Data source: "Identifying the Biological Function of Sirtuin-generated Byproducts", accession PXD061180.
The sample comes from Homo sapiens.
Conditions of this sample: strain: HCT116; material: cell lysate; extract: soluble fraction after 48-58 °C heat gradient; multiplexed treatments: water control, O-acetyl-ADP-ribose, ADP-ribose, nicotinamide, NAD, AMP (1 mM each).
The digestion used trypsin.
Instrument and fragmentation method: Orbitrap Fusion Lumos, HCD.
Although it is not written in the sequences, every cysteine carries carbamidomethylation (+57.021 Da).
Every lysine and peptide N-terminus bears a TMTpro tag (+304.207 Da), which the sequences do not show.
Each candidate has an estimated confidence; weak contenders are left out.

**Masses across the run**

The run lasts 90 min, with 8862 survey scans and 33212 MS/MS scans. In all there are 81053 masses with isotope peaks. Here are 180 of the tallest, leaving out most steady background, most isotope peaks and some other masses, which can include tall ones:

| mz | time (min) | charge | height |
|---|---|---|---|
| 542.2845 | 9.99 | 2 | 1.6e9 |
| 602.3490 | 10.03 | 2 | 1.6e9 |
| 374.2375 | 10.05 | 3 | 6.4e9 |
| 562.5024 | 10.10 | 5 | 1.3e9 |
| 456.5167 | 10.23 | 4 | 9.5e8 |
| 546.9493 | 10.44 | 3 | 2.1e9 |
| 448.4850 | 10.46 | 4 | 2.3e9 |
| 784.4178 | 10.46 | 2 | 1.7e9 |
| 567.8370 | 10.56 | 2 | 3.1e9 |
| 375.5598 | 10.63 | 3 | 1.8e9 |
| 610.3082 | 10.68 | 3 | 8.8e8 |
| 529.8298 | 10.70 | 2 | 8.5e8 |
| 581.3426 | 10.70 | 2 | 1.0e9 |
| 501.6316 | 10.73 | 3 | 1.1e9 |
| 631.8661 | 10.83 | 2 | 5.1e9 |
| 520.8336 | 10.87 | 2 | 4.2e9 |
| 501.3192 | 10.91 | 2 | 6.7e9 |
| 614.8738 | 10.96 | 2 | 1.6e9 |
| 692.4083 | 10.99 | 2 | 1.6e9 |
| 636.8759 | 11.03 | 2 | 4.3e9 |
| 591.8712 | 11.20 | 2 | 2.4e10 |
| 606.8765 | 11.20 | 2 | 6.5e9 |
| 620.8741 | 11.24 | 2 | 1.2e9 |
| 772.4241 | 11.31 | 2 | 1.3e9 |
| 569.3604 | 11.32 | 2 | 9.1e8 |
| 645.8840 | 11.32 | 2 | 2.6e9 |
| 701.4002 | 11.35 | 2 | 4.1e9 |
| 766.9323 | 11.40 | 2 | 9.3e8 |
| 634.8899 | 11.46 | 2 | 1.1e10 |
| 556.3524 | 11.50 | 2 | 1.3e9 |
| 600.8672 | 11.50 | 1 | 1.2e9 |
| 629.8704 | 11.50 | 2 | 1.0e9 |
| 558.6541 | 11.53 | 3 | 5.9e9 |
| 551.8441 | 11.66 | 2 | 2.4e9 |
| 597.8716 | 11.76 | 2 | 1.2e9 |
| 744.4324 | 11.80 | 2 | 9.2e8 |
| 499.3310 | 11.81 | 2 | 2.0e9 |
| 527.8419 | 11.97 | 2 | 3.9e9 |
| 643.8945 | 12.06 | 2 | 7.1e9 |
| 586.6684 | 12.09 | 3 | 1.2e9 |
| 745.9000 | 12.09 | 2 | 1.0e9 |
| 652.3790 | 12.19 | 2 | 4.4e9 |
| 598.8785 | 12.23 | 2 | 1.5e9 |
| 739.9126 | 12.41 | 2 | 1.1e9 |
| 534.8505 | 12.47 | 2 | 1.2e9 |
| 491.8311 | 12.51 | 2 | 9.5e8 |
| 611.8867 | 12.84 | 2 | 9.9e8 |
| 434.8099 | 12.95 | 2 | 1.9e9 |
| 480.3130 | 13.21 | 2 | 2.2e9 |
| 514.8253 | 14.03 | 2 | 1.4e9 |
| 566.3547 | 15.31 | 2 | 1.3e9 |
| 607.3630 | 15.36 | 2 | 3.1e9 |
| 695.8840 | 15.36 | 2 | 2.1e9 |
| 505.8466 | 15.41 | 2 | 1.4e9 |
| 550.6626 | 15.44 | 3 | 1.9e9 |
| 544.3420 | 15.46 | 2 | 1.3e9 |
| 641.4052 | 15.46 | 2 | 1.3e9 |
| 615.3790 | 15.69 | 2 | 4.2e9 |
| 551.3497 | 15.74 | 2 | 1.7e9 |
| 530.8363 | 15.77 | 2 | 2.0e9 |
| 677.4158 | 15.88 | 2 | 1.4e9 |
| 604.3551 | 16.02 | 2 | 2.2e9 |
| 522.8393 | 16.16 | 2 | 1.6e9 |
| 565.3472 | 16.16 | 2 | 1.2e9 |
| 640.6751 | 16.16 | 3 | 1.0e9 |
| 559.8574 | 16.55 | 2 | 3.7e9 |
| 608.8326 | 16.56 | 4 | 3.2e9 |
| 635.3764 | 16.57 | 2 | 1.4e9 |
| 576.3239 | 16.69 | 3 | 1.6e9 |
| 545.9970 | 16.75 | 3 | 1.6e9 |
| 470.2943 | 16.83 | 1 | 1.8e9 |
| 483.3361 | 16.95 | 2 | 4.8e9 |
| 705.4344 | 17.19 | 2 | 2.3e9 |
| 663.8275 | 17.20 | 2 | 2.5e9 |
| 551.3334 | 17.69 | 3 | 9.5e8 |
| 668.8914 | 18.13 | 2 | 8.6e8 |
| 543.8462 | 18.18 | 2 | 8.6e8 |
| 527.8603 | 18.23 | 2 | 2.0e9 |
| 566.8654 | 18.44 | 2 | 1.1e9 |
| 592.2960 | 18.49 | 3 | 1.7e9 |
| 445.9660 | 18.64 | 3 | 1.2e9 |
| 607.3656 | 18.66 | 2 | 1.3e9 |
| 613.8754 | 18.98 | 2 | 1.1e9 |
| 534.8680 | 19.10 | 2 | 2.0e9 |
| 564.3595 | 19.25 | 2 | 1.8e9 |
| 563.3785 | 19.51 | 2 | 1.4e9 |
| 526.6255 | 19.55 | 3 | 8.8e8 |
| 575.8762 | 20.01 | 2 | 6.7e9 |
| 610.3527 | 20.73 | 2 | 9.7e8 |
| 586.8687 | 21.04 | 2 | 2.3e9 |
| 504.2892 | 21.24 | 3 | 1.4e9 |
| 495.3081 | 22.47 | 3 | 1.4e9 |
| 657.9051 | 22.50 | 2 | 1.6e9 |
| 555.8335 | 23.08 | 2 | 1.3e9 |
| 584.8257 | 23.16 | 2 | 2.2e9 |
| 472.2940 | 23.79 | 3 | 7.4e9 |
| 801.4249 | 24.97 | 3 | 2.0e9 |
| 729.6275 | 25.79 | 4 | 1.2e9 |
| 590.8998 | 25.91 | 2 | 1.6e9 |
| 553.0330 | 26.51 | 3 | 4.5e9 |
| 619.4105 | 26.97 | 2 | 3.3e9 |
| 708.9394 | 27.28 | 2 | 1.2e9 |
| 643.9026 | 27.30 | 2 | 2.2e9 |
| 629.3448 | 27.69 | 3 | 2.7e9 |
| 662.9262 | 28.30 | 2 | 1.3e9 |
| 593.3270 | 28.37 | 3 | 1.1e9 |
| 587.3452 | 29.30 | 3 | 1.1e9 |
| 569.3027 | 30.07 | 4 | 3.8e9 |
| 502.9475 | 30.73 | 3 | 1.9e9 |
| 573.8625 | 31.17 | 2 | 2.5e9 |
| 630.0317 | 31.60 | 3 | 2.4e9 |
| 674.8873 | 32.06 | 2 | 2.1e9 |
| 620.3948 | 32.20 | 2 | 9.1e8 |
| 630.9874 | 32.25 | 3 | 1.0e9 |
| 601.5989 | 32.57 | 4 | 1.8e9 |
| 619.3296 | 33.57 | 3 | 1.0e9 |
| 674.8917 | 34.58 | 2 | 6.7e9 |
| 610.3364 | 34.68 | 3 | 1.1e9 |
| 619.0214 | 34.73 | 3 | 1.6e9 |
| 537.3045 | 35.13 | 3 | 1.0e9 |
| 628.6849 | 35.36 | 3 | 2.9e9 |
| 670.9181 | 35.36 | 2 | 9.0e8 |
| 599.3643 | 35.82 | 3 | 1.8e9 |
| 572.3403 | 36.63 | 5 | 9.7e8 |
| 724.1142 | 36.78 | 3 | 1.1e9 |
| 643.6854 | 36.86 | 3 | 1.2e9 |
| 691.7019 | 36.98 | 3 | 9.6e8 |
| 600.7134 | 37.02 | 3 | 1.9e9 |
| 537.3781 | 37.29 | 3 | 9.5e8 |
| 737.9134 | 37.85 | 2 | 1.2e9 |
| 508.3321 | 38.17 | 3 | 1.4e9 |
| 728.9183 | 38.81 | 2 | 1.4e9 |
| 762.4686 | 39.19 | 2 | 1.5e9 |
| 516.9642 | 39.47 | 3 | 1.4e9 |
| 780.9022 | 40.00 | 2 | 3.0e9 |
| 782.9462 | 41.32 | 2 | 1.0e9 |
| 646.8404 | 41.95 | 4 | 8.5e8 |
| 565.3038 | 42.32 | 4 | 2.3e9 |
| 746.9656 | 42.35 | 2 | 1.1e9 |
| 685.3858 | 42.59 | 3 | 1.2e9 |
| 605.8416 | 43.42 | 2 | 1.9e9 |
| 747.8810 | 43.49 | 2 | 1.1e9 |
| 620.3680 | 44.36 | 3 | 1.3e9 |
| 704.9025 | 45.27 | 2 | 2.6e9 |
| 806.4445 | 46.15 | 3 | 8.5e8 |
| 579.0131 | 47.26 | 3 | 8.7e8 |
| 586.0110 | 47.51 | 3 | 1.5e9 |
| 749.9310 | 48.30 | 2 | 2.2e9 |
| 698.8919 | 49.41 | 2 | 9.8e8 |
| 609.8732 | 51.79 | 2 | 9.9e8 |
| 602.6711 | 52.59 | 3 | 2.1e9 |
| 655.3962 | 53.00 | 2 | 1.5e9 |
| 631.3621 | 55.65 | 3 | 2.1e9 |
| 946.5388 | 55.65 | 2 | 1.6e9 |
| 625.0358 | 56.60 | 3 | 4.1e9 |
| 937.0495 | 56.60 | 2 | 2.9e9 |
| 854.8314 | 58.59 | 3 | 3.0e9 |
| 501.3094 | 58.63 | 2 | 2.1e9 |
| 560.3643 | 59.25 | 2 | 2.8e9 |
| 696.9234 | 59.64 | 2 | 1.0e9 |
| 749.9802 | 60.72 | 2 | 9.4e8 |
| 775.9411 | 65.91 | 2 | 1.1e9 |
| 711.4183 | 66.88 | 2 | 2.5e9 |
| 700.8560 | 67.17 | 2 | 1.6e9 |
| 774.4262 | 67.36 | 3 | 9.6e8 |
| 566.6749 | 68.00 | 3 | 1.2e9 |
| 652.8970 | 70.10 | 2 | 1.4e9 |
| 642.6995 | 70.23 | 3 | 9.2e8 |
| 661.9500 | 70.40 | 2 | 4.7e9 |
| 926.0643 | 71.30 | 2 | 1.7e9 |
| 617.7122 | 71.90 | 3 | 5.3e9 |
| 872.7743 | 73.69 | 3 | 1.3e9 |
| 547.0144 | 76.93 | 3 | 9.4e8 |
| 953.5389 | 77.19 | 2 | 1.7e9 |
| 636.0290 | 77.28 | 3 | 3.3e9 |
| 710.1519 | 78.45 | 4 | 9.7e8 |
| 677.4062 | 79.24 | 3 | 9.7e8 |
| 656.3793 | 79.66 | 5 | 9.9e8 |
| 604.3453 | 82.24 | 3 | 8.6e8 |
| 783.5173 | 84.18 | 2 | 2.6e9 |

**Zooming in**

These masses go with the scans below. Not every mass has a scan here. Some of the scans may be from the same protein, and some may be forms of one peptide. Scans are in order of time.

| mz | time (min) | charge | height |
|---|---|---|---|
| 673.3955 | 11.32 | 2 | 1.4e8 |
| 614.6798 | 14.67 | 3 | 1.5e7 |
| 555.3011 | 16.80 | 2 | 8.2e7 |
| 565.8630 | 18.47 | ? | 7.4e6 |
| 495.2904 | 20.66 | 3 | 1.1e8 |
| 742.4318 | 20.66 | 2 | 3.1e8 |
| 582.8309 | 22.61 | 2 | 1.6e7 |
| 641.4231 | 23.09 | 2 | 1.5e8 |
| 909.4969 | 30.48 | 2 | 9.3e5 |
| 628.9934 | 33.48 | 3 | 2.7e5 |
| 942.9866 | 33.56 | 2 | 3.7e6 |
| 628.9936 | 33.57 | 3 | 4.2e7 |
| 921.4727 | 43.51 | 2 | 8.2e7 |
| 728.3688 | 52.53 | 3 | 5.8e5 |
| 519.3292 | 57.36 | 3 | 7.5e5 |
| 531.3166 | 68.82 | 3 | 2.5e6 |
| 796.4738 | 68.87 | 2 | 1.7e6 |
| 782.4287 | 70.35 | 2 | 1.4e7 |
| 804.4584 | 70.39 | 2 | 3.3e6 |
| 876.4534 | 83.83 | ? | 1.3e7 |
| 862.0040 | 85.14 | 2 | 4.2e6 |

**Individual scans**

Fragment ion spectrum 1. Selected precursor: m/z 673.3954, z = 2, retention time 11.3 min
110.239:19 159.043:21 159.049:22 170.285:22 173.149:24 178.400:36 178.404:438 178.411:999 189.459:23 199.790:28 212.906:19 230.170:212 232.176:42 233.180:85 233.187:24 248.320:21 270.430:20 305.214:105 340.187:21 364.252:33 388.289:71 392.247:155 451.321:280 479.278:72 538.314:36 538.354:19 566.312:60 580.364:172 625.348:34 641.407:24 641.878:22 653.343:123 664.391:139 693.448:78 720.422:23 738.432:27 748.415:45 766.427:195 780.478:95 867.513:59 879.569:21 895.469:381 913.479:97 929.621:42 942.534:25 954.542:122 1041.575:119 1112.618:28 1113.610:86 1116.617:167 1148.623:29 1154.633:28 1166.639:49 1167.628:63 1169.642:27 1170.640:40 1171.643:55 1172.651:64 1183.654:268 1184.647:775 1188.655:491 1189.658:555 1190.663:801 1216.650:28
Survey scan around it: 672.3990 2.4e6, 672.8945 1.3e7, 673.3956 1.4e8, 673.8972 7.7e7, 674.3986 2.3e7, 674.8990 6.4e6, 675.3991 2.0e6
Peaks accounted for: 305.21 -> tag ion, 364.25 -> a1, 392.25 -> b1, 451.32 -> y1, 479.28 -> b2, 538.31 -> a3, 538.35 -> y2, 566.31 -> b3, 664.39 -> parent-18(2+), 780.48 -> y4, 867.51 -> y5, 895.47 -> b6, 954.54 -> y6
Ranking:
#1 SSSEISK (confidence 90%)
Protein: Sodium channel protein type 8 subunit alpha (SCN8A, Q9UQD0)

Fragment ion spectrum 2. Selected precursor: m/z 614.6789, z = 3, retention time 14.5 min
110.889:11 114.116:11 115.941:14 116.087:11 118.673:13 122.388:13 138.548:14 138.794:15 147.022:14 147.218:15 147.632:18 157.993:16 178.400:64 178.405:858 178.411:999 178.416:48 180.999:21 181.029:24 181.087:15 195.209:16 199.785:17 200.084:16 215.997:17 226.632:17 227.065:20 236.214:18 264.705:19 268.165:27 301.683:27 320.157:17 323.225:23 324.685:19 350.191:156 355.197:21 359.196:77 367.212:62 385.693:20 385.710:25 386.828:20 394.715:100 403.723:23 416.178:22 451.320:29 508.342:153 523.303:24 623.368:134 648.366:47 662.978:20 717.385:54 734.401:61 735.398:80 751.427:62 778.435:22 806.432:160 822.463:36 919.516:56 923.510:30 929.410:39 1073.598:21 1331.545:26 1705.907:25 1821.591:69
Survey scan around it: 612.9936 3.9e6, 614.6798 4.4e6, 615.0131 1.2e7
Peaks accounted for: 416.18 -> int. TAQN(deam), 451.32 -> y1, 508.34 -> y2, 623.37 -> y3, 648.37 -> b4, 717.39 -> b5-18, 734.40 -> y4-17, 735.40 -> b5, 751.43 -> y4, 778.44 -> a6, 806.43 -> b6, 822.46 -> y5, 919.52 -> b7, 923.51 -> y6, 1073.60 -> b9-18
Ranking:
#1 ANGTSALTAQN(deam)GK (confidence 99%)
Protein: Nucleolar and coiled-body phosphoprotein 1 (NOLC1, Q14978)

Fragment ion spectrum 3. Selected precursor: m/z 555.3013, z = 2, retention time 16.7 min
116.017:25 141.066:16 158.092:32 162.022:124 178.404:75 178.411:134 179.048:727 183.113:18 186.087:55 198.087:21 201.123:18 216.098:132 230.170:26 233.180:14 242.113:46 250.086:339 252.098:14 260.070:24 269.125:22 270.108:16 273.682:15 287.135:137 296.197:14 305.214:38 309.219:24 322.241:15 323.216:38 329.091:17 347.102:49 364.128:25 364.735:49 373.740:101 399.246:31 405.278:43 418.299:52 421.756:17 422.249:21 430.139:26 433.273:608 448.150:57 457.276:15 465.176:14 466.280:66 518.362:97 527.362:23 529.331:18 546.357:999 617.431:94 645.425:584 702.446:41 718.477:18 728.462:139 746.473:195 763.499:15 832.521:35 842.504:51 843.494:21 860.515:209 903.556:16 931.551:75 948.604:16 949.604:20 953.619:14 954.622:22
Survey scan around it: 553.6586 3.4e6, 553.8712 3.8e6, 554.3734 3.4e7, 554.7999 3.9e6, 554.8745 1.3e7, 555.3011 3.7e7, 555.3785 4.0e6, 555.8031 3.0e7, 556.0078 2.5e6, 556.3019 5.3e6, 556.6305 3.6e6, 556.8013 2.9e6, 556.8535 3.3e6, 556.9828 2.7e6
Peaks accounted for: 158.09 -> int. NA-28, 179.05 -> y1, 183.11 -> int. VT-18, 186.09 -> int. NA, 198.09 -> int. TN-18, 201.12 -> int. VT, 216.10 -> int. TN, 250.09 -> y2, 269.13 -> int. TNA-18, 287.14 -> int. TNA, 305.21 -> tag ion, 347.10 -> y3-17, 364.13 -> y3, 405.28 -> a1, 433.27 -> b1, 448.15 -> y4-17, 465.18 -> y4, 518.36 -> a2, 529.33 -> b2-17, 546.36 -> b2, 617.43 -> a3, 645.43 -> b3, 718.48 -> a4, 728.46 -> b4-18, 746.47 -> b4, 832.52 -> a5, 842.50 -> b5-18, 843.49 -> b5-17, 860.52 -> b5, 903.56 -> a6, 931.55 -> b6
Ranking:
#1 QLVTNAC (confidence 99%)
Protein: Protein arginine N-methyltransferase 1 (PRMT1, Q99873)

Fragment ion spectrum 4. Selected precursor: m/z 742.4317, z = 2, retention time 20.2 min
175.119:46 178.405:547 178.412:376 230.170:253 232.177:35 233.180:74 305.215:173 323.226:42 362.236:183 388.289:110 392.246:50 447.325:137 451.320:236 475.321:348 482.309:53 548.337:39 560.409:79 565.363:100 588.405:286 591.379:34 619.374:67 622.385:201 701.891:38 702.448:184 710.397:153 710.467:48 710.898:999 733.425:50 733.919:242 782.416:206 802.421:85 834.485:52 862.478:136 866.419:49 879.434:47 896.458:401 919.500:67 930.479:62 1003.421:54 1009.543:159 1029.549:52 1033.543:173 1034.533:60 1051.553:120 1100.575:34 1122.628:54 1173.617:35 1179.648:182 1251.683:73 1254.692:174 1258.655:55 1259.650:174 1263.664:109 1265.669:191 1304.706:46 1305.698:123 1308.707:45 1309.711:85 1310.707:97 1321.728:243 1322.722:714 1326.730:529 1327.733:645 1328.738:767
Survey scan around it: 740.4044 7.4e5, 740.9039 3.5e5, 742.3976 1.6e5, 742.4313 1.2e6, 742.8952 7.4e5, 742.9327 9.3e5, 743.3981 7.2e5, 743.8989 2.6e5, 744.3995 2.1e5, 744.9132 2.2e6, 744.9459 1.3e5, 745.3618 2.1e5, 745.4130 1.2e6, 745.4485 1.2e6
Peaks accounted for: 305.22 -> tag ion, 362.24 -> b1, 447.33 -> a2, 451.32 -> y1, 475.32 -> b2, 548.34 -> y2-17, 560.41 -> a3, 565.36 -> y2, 588.41 -> b3, 622.39 -> y3, 702.45 -> b4, 733.43 -> parent-18(2+), 733.92 -> parent-17(2+), 782.42 -> y4, 834.49 -> a5, 862.48 -> b5, 879.43 -> y5-17, 896.46 -> y5, 919.50 -> b6, 1009.54 -> y6, 1033.54 -> b7, 1122.63 -> y7
Ranking:
#1 GLINCGNK (confidence 99%)
Protein: Fascin (FSCN1, Q16658)

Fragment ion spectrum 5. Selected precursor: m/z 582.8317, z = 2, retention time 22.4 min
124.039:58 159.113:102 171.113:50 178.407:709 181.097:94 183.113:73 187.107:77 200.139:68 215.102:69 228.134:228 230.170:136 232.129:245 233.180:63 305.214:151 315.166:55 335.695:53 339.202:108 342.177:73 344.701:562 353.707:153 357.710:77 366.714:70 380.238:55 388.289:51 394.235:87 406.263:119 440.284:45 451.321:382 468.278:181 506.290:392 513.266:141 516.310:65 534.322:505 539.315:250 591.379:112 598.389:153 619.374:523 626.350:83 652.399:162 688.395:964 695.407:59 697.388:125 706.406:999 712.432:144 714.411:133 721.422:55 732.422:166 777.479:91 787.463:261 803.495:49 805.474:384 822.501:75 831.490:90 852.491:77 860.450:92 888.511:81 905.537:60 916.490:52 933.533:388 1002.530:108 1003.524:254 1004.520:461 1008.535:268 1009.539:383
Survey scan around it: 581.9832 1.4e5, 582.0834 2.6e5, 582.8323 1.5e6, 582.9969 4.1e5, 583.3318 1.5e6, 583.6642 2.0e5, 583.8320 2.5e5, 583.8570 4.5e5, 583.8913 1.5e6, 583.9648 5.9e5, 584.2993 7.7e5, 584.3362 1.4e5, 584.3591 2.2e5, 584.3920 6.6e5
Peaks accounted for: 215.10 -> y2-17, 232.13 -> y2, 305.21 -> tag ion, 315.17 -> int. SVQ, 342.18 -> y3-18, 506.29 -> b3, 591.38 -> a4, 619.37 -> b4, 688.40 -> b5-18, 706.41 -> b5, 777.48 -> a6, 787.46 -> b6-18, 805.47 -> b6, 905.54 -> a7, 933.53 -> b7
Ranking:
#1 GGSISVQVN (confidence 99%)
Protein: Nucleolar and coiled-body phosphoprotein 1 (NOLC1, Q14978)

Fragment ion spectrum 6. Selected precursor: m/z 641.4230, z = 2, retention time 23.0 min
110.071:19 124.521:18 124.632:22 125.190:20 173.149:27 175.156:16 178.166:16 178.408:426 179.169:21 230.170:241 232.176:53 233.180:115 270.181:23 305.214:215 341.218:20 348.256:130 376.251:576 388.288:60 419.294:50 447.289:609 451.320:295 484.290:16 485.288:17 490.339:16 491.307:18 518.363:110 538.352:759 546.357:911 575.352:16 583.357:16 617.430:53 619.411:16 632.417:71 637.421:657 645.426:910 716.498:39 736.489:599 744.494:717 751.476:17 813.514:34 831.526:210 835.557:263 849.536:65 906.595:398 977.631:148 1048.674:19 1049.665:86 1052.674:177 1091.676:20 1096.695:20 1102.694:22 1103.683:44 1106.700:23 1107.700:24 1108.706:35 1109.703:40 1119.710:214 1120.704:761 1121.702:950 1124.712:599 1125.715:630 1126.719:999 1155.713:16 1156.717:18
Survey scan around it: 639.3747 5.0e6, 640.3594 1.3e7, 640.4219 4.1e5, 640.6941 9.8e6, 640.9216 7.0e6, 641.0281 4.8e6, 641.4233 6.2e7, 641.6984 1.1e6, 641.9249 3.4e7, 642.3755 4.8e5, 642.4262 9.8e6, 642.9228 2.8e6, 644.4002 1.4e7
Peaks accounted for: 270.18 -> int. AVV, 305.21 -> tag ion, 348.26 -> a1, 376.25 -> b1, 419.29 -> a2, 447.29 -> b2, 451.32 -> y1, 518.36 -> a3, 538.35 -> y2, 546.36 -> b3, 617.43 -> a4, 619.41 -> y3-18, 632.42 -> parent-18(2+), 637.42 -> y3, 645.43 -> b4, 716.50 -> a5, 736.49 -> y4, 744.49 -> b5, 813.51 -> b6-18, 831.53 -> b6, 835.56 -> y5, 906.60 -> y6
Ranking:
#1 AAVVVSK (confidence 99%)
Protein: Nucleolar and coiled-body phosphoprotein 1 (NOLC1, Q14978)

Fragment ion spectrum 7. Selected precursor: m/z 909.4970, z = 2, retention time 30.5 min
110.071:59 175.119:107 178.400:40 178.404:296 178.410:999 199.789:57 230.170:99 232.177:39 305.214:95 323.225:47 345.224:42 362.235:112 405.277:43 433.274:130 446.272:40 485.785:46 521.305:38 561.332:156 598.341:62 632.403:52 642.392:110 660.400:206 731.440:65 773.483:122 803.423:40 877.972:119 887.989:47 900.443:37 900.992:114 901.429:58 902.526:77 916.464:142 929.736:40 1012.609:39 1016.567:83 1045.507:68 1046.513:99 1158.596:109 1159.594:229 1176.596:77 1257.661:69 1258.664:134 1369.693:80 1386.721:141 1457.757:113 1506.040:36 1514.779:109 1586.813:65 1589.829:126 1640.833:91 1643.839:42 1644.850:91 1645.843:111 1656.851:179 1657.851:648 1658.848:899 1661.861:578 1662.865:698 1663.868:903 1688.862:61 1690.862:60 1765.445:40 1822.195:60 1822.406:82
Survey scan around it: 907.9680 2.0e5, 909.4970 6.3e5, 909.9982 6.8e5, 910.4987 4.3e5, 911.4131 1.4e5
Peaks accounted for: 175.12 -> y1, 305.21 -> tag ion, 345.22 -> y3, 362.24 -> b1, 405.28 -> a2, 433.27 -> b2, 446.27 -> y4, 561.33 -> b3, 632.40 -> a4, 642.39 -> y6, 660.40 -> b4, 773.48 -> b5, 902.53 -> b6, 916.46 -> y8, 1016.57 -> b7, 1045.51 -> y9, 1158.60 -> y10, 1176.60 -> b8, 1257.66 -> y11
Ranking:
#1 GAQVIENCPVTGIR (confidence 99%)
Protein: Sarcosine dehydrogenase, mitochondrial (SARDH, Q9UL12)

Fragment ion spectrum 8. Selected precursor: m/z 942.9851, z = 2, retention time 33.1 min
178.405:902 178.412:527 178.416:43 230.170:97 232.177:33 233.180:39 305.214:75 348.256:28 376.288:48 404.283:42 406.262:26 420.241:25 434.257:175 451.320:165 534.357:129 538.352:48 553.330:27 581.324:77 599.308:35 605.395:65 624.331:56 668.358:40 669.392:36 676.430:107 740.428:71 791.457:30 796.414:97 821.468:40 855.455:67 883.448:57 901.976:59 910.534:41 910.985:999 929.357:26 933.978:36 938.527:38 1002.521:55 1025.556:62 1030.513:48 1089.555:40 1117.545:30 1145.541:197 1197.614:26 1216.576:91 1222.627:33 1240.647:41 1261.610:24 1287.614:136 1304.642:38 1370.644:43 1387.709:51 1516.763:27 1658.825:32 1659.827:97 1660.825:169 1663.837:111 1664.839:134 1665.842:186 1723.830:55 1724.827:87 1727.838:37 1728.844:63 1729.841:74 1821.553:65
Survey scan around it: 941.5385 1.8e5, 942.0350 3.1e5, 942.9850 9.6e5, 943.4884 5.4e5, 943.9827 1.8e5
Peaks accounted for: 305.21 -> tag ion, 406.26 -> a1, 434.26 -> b1, 451.32 -> y1, 534.36 -> y2-64, 553.33 -> a2, 581.32 -> b2, 605.40 -> y3-64, 668.36 -> b3, 669.39 -> y3, 676.43 -> y4-64, 740.43 -> y4, 791.46 -> y5-64, 796.41 -> b4, 855.46 -> y5, 883.45 -> b5, 910.99 -> parent-64(2+), 933.98 -> parent-18(2+), 938.53 -> y6-64, 1002.52 -> y6, 1025.56 -> y7-64, 1030.51 -> b6, 1089.56 -> y7, 1117.55 -> a7, 1145.54 -> b7, 1216.58 -> b8, 1240.65 -> y9-64, 1287.61 -> b9, 1304.64 -> y9, 1370.64 -> b10-64, 1387.71 -> y10-64
Ranking:
#1 EFSQSFDAAM(ox)K (confidence 99%)
Protein: Ubiquitin carboxyl-terminal hydrolase isozyme L5 (UCHL5, Q9Y5K5)

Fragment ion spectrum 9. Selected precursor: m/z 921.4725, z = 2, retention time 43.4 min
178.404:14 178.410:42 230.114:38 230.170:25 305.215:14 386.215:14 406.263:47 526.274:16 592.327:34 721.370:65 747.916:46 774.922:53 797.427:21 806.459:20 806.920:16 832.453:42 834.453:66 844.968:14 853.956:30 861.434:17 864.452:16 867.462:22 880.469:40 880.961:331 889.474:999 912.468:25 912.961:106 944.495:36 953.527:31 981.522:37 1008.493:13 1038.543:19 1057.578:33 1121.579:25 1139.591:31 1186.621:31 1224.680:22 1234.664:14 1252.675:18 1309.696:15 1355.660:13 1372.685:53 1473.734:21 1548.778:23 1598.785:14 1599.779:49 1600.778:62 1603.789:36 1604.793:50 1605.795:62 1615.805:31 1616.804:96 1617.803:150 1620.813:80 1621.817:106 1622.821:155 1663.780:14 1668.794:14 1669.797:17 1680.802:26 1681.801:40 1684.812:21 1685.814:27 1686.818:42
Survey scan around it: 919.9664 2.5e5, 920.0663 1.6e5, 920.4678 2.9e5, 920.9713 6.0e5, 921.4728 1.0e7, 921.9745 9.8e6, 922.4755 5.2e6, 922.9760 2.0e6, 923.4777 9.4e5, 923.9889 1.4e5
Peaks accounted for: 230.11 -> y2, 305.22 -> tag ion, 386.22 -> y3, 406.26 -> b1, 526.27 -> y5-64, 592.33 -> b3, 721.37 -> b4, 797.43 -> y8-64, 806.46 -> a5, 806.92 -> b12(2+), 834.45 -> b5, 889.47 -> parent-64(2+), 912.47 -> parent-18(2+), 912.96 -> parent-17(2+), 944.50 -> y9-64, 953.53 -> a6, 981.52 -> b6, 1008.49 -> y9, 1038.54 -> b7, 1057.58 -> y10-64, 1121.58 -> y10, 1139.59 -> b8, 1186.62 -> y11-64, 1224.68 -> a9, 1234.66 -> b9-18, 1252.68 -> b9, 1309.70 -> b10, 1372.69 -> y13-64
Ranking:
#1 TGEEIFGTIGM(ox)RPN (confidence 99%)
Protein: Protein arginine N-methyltransferase 1 (PRMT1, Q99873)

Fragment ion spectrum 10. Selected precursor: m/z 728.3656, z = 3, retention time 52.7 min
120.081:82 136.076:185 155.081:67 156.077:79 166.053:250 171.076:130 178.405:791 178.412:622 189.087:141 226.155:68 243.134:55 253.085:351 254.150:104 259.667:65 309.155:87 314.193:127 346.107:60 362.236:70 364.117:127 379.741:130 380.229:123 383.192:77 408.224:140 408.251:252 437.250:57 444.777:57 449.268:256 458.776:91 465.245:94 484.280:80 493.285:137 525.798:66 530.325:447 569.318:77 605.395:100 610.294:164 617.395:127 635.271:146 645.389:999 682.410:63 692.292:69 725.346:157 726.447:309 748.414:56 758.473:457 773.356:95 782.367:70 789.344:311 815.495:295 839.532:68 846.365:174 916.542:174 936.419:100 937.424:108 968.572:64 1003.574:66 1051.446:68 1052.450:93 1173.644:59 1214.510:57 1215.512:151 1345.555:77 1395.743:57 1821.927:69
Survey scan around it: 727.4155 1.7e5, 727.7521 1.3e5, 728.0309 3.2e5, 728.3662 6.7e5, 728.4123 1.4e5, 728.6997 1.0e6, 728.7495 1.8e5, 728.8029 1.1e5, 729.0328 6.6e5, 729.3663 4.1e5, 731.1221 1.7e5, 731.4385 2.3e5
Peaks accounted for: 136.08 -> immonium Y, 362.24 -> b1, 530.33 -> b3, 610.29 -> y6, 726.45 -> b5, 773.36 -> y7, 839.53 -> b6, 936.42 -> y8, 937.42 -> y8 13C, 968.57 -> b7, 1051.45 -> y9, 1052.45 -> y9 13C, 1214.51 -> y10, 1215.51 -> y10 13C
Ranking:
#1 GPAPVLEYDYYGAYGSR via the M+1 peak (confidence 99%)
Protein: Sarcosine dehydrogenase, mitochondrial (SARDH, Q9UL12)

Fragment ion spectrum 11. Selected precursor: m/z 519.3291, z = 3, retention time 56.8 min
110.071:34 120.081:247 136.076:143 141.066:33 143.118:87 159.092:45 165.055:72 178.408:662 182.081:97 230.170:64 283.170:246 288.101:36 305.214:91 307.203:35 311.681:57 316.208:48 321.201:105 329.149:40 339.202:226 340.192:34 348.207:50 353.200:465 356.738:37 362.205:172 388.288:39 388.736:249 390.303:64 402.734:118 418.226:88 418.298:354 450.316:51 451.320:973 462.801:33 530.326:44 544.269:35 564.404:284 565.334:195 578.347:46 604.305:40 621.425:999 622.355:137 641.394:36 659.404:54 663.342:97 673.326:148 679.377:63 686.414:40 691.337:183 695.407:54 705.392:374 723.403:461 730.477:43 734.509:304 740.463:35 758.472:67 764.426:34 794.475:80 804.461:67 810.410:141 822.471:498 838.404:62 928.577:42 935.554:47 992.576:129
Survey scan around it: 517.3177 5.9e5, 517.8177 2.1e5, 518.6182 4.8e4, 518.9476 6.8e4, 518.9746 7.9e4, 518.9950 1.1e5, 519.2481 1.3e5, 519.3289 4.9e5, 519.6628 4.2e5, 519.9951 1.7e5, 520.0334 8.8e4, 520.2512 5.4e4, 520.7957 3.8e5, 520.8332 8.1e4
Peaks accounted for: 305.21 -> tag ion, 390.30 -> a1, 418.30 -> b1, 451.32 -> y1, 564.40 -> y2, 565.33 -> b2, 621.43 -> y3, 622.36 -> b3, 659.40 -> b4-64, 695.41 -> a4, 705.39 -> b4-18, 723.40 -> b4, 734.51 -> y4, 758.47 -> b5-64, 794.48 -> a5, 804.46 -> b5-18, 822.47 -> b5, 928.58 -> b7-64, 935.55 -> b6, 992.58 -> b7
Ranking:
#1 IM(ox)GTVLGIK (confidence 99%)
Protein: Mitogen-activated protein kinase kinase kinase 4 (MAP3K4, Q9Y6R4)

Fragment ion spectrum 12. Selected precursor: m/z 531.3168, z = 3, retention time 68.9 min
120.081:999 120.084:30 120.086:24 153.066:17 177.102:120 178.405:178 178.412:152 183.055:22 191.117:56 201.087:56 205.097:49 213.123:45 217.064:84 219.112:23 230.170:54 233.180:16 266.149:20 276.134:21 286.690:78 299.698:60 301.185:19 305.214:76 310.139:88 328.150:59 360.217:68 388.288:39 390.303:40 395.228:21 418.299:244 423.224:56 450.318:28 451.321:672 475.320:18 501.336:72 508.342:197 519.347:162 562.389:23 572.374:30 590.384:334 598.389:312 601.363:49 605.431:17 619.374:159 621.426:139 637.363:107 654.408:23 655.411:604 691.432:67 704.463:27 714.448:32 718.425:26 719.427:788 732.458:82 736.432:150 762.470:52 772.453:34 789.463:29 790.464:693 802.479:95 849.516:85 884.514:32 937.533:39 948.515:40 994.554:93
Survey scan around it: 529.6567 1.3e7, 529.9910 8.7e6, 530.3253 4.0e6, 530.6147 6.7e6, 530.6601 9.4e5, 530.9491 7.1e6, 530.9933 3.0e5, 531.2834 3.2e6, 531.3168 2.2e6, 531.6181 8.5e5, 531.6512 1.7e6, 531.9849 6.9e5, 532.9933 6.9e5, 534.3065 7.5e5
Peaks accounted for: 120.08 -> immonium F, 177.10 -> int. FG-28, 191.12 -> int. AF-28, 201.09 -> int. AE, 205.10 -> int. FG, 219.11 -> int. AF, 276.13 -> int. AFG, 299.70 -> y2(2+), 305.21 -> tag ion, 390.30 -> a1, 418.30 -> b1, 451.32 -> y1, 501.34 -> b2-18, 519.35 -> b2, 562.39 -> a3, 572.37 -> b3-18, 590.38 -> b3, 598.39 -> y2, 655.41 -> y3, 691.43 -> a4, 719.43 -> b4, 762.47 -> a5, 772.45 -> b5-18, 790.46 -> b5, 802.48 -> y4, 937.53 -> b6, 994.55 -> b7
Ranking:
#1 LTAEAFGFK (confidence 99%)
Protein: Fascin (FSCN1, Q16658)

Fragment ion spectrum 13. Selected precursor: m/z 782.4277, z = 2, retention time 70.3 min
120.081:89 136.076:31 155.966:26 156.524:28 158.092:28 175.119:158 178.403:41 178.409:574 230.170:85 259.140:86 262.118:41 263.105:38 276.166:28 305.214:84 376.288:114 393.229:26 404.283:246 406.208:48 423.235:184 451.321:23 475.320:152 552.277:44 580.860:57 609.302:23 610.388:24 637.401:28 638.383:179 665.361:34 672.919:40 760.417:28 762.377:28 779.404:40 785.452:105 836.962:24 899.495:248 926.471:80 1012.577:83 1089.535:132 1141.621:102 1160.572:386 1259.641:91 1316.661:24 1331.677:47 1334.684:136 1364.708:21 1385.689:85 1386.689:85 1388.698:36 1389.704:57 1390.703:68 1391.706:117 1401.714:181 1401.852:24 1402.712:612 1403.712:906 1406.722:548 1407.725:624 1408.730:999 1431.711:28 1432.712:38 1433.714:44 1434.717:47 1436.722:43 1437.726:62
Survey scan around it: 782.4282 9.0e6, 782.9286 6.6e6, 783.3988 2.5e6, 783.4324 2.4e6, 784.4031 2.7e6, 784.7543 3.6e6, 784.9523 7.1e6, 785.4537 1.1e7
Peaks accounted for: 120.08 -> immonium F, 136.08 -> immonium Y, 158.09 -> y1-17, 175.12 -> y1, 259.14 -> y2-17, 276.17 -> y2, 305.21 -> tag ion, 376.29 -> a1, 404.28 -> b1, 406.21 -> y3-17, 423.24 -> y3, 475.32 -> b2, 552.28 -> y4, 610.39 -> a3, 638.38 -> b3, 665.36 -> y5, 762.38 -> y6-17, 779.40 -> y6, 785.45 -> b4, 899.50 -> b5, 926.47 -> y7, 1012.58 -> b6, 1089.54 -> y8, 1141.62 -> b7, 1160.57 -> y9
Ranking:
#1 VAYFNIEFTR (confidence 99%)
Protein: Protein arginine N-methyltransferase 1 (PRMT1, Q99873)

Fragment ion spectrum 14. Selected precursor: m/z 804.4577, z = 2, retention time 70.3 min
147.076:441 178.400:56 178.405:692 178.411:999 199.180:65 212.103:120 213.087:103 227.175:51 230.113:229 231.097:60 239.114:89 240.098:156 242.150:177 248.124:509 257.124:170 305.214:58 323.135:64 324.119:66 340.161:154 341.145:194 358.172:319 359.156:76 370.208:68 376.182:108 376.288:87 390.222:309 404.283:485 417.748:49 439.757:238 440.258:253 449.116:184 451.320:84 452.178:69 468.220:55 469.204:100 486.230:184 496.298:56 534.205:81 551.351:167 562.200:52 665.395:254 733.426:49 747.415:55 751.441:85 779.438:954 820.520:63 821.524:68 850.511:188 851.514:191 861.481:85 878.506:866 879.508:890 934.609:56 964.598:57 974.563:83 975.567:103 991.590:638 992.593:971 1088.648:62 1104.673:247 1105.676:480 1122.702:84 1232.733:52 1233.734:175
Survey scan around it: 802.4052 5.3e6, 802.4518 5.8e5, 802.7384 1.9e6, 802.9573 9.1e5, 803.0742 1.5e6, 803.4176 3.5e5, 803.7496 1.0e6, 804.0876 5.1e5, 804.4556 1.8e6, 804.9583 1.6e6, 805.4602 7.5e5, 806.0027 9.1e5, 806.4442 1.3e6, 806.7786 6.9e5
Peaks accounted for: 147.08 -> y1, 199.18 -> int. LL-28, 227.18 -> int. LL, 230.11 -> y2-18, 231.10 -> y2-17, 242.15 -> int. LQ, 248.12 -> y2, 257.12 -> int. QQ, 305.21 -> tag ion, 358.17 -> y3-18, 359.16 -> y3-17, 370.21 -> int. LQQ, 376.18 -> y3, 376.29 -> a1, 404.28 -> b1, 486.23 -> y4-18, 551.35 -> b2, 665.40 -> b3, 751.44 -> a4, 779.44 -> b4, 850.51 -> a5, 851.51 -> a5 13C, 861.48 -> b5-17, 878.51 -> b5, 879.51 -> b5 13C, 974.56 -> b6-17, 991.59 -> b6, 1104.67 -> b7, 1232.73 -> b8
Ranking:
#1 VFNNVLLQQTQ (confidence 99%)
Protein: Nck-associated protein 1 (NCKAP1, Q9Y2A7)

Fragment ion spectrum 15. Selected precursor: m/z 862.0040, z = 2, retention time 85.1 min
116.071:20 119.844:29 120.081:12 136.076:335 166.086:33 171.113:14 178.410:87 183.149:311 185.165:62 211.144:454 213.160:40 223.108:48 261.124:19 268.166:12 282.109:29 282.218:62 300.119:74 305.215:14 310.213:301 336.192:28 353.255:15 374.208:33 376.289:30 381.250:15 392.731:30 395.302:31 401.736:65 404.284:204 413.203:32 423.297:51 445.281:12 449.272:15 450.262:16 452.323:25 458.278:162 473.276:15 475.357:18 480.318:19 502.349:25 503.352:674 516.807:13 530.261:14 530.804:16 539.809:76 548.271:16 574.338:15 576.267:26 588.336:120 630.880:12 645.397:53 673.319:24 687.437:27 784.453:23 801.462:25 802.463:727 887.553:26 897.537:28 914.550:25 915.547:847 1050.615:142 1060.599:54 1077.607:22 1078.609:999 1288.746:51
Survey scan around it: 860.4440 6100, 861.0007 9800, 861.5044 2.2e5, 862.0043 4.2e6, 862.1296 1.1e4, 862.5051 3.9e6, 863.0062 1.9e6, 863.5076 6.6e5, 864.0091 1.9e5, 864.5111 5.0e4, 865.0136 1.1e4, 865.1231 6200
Peaks accounted for: 120.08 -> immonium F, 136.08 -> immonium Y, 166.09 -> y1, 171.11 -> int. LG, 183.15 -> int. PL-28, 185.17 -> int. LV-28, 211.14 -> int. PL, 213.16 -> int. LV, 223.11 -> y2, 261.12 -> int. YP, 282.11 -> int. PSD-18, 300.12 -> int. PSD, 305.22 -> tag ion, 310.21 -> int. PLV, 336.19 -> y3, 374.21 -> int. LYP, 376.29 -> a1, 404.28 -> b1, 413.20 -> int. PSDL, 423.30 -> int. PLVL, 473.28 -> int. YPLV, 475.36 -> a2, 480.32 -> int. PLVLG, 503.35 -> b2, 576.27 -> int. PSDLY, 645.40 -> y6, 673.32 -> int. PSDLYP, 687.44 -> b4, 784.45 -> b5-18, 802.46 -> b5, 887.55 -> a6, 897.54 -> b6-18, 915.55 -> b6, 1050.62 -> a7, 1060.60 -> b7-18, 1078.61 -> b7, 1288.75 -> b9
Ranking:
#1 VVPSDLYPLVLGF (confidence 99%)
Protein: Nucleolar and coiled-body phosphoprotein 1 (NOLC1, Q14978)

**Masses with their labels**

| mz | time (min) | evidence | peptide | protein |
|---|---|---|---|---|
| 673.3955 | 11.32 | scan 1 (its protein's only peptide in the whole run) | SSSEISK | SCN8A (rests on one peptide) |
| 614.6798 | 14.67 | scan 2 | ANGTSALTAQN(deam)GK | NOLC1 |
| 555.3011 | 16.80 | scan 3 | QLVTNAC | PRMT1 |
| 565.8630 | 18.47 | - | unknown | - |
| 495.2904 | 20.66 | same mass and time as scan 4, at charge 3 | GLINCGNK | FSCN1 |
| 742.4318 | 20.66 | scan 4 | GLINCGNK | FSCN1 |
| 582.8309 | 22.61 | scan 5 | GGSISVQVN | NOLC1 |
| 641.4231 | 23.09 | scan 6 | AAVVVSK | NOLC1 |
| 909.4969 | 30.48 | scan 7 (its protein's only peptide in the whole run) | GAQVIENCPVTGIR | SARDH (rests on one peptide) |
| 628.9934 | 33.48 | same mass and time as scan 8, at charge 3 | EFSQSFDAAM(ox)K | UCHL5 |
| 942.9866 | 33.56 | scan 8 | EFSQSFDAAM(ox)K | UCHL5 |
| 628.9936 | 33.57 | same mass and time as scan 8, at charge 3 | EFSQSFDAAM(ox)K | UCHL5 |
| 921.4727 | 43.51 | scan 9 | TGEEIFGTIGM(ox)RPN | PRMT1 |
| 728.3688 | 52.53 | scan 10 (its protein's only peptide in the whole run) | GPAPVLEYDYYGAYGSR via the M+1 peak | SARDH (rests on one peptide) |
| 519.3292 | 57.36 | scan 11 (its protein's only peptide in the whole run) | IM(ox)GTVLGIK | MAP3K4 (rests on one peptide) |
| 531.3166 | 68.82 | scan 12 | LTAEAFGFK | FSCN1 |
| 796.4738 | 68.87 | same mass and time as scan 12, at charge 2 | LTAEAFGFK | FSCN1 |
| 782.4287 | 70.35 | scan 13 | VAYFNIEFTR | PRMT1 |
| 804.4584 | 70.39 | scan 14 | VFNNVLLQQTQ | NCKAP1 |
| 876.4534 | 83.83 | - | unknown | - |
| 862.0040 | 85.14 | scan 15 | VVPSDLYPLVLGF | NOLC1 |

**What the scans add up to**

- Scans 2, 5, 6 and 15: 4 peptides of Nucleolar and coiled-body phosphoprotein 1 (NOLC1, Q14978). These scans cover residues 9-21, 546-558, 573-579 and 684-692 of its 699 residues.
- Scans 3, 9 and 13: 3 peptides of Protein arginine N-methyltransferase 1 (PRMT1, Q99873). These scans cover residues 244-250, 285-294 and 327-340 of its 371 residues.
- Scans 4 and 12: 2 peptides of Fascin (FSCN1, Q16658). These scans cover residues 15-22 and 24-32 of its 493 residues.
- Scans 7 and 10: 2 peptides of Sarcosine dehydrogenase, mitochondrial (SARDH, Q9UL12). These scans cover residues 228-241 and 515-531 of its 918 residues.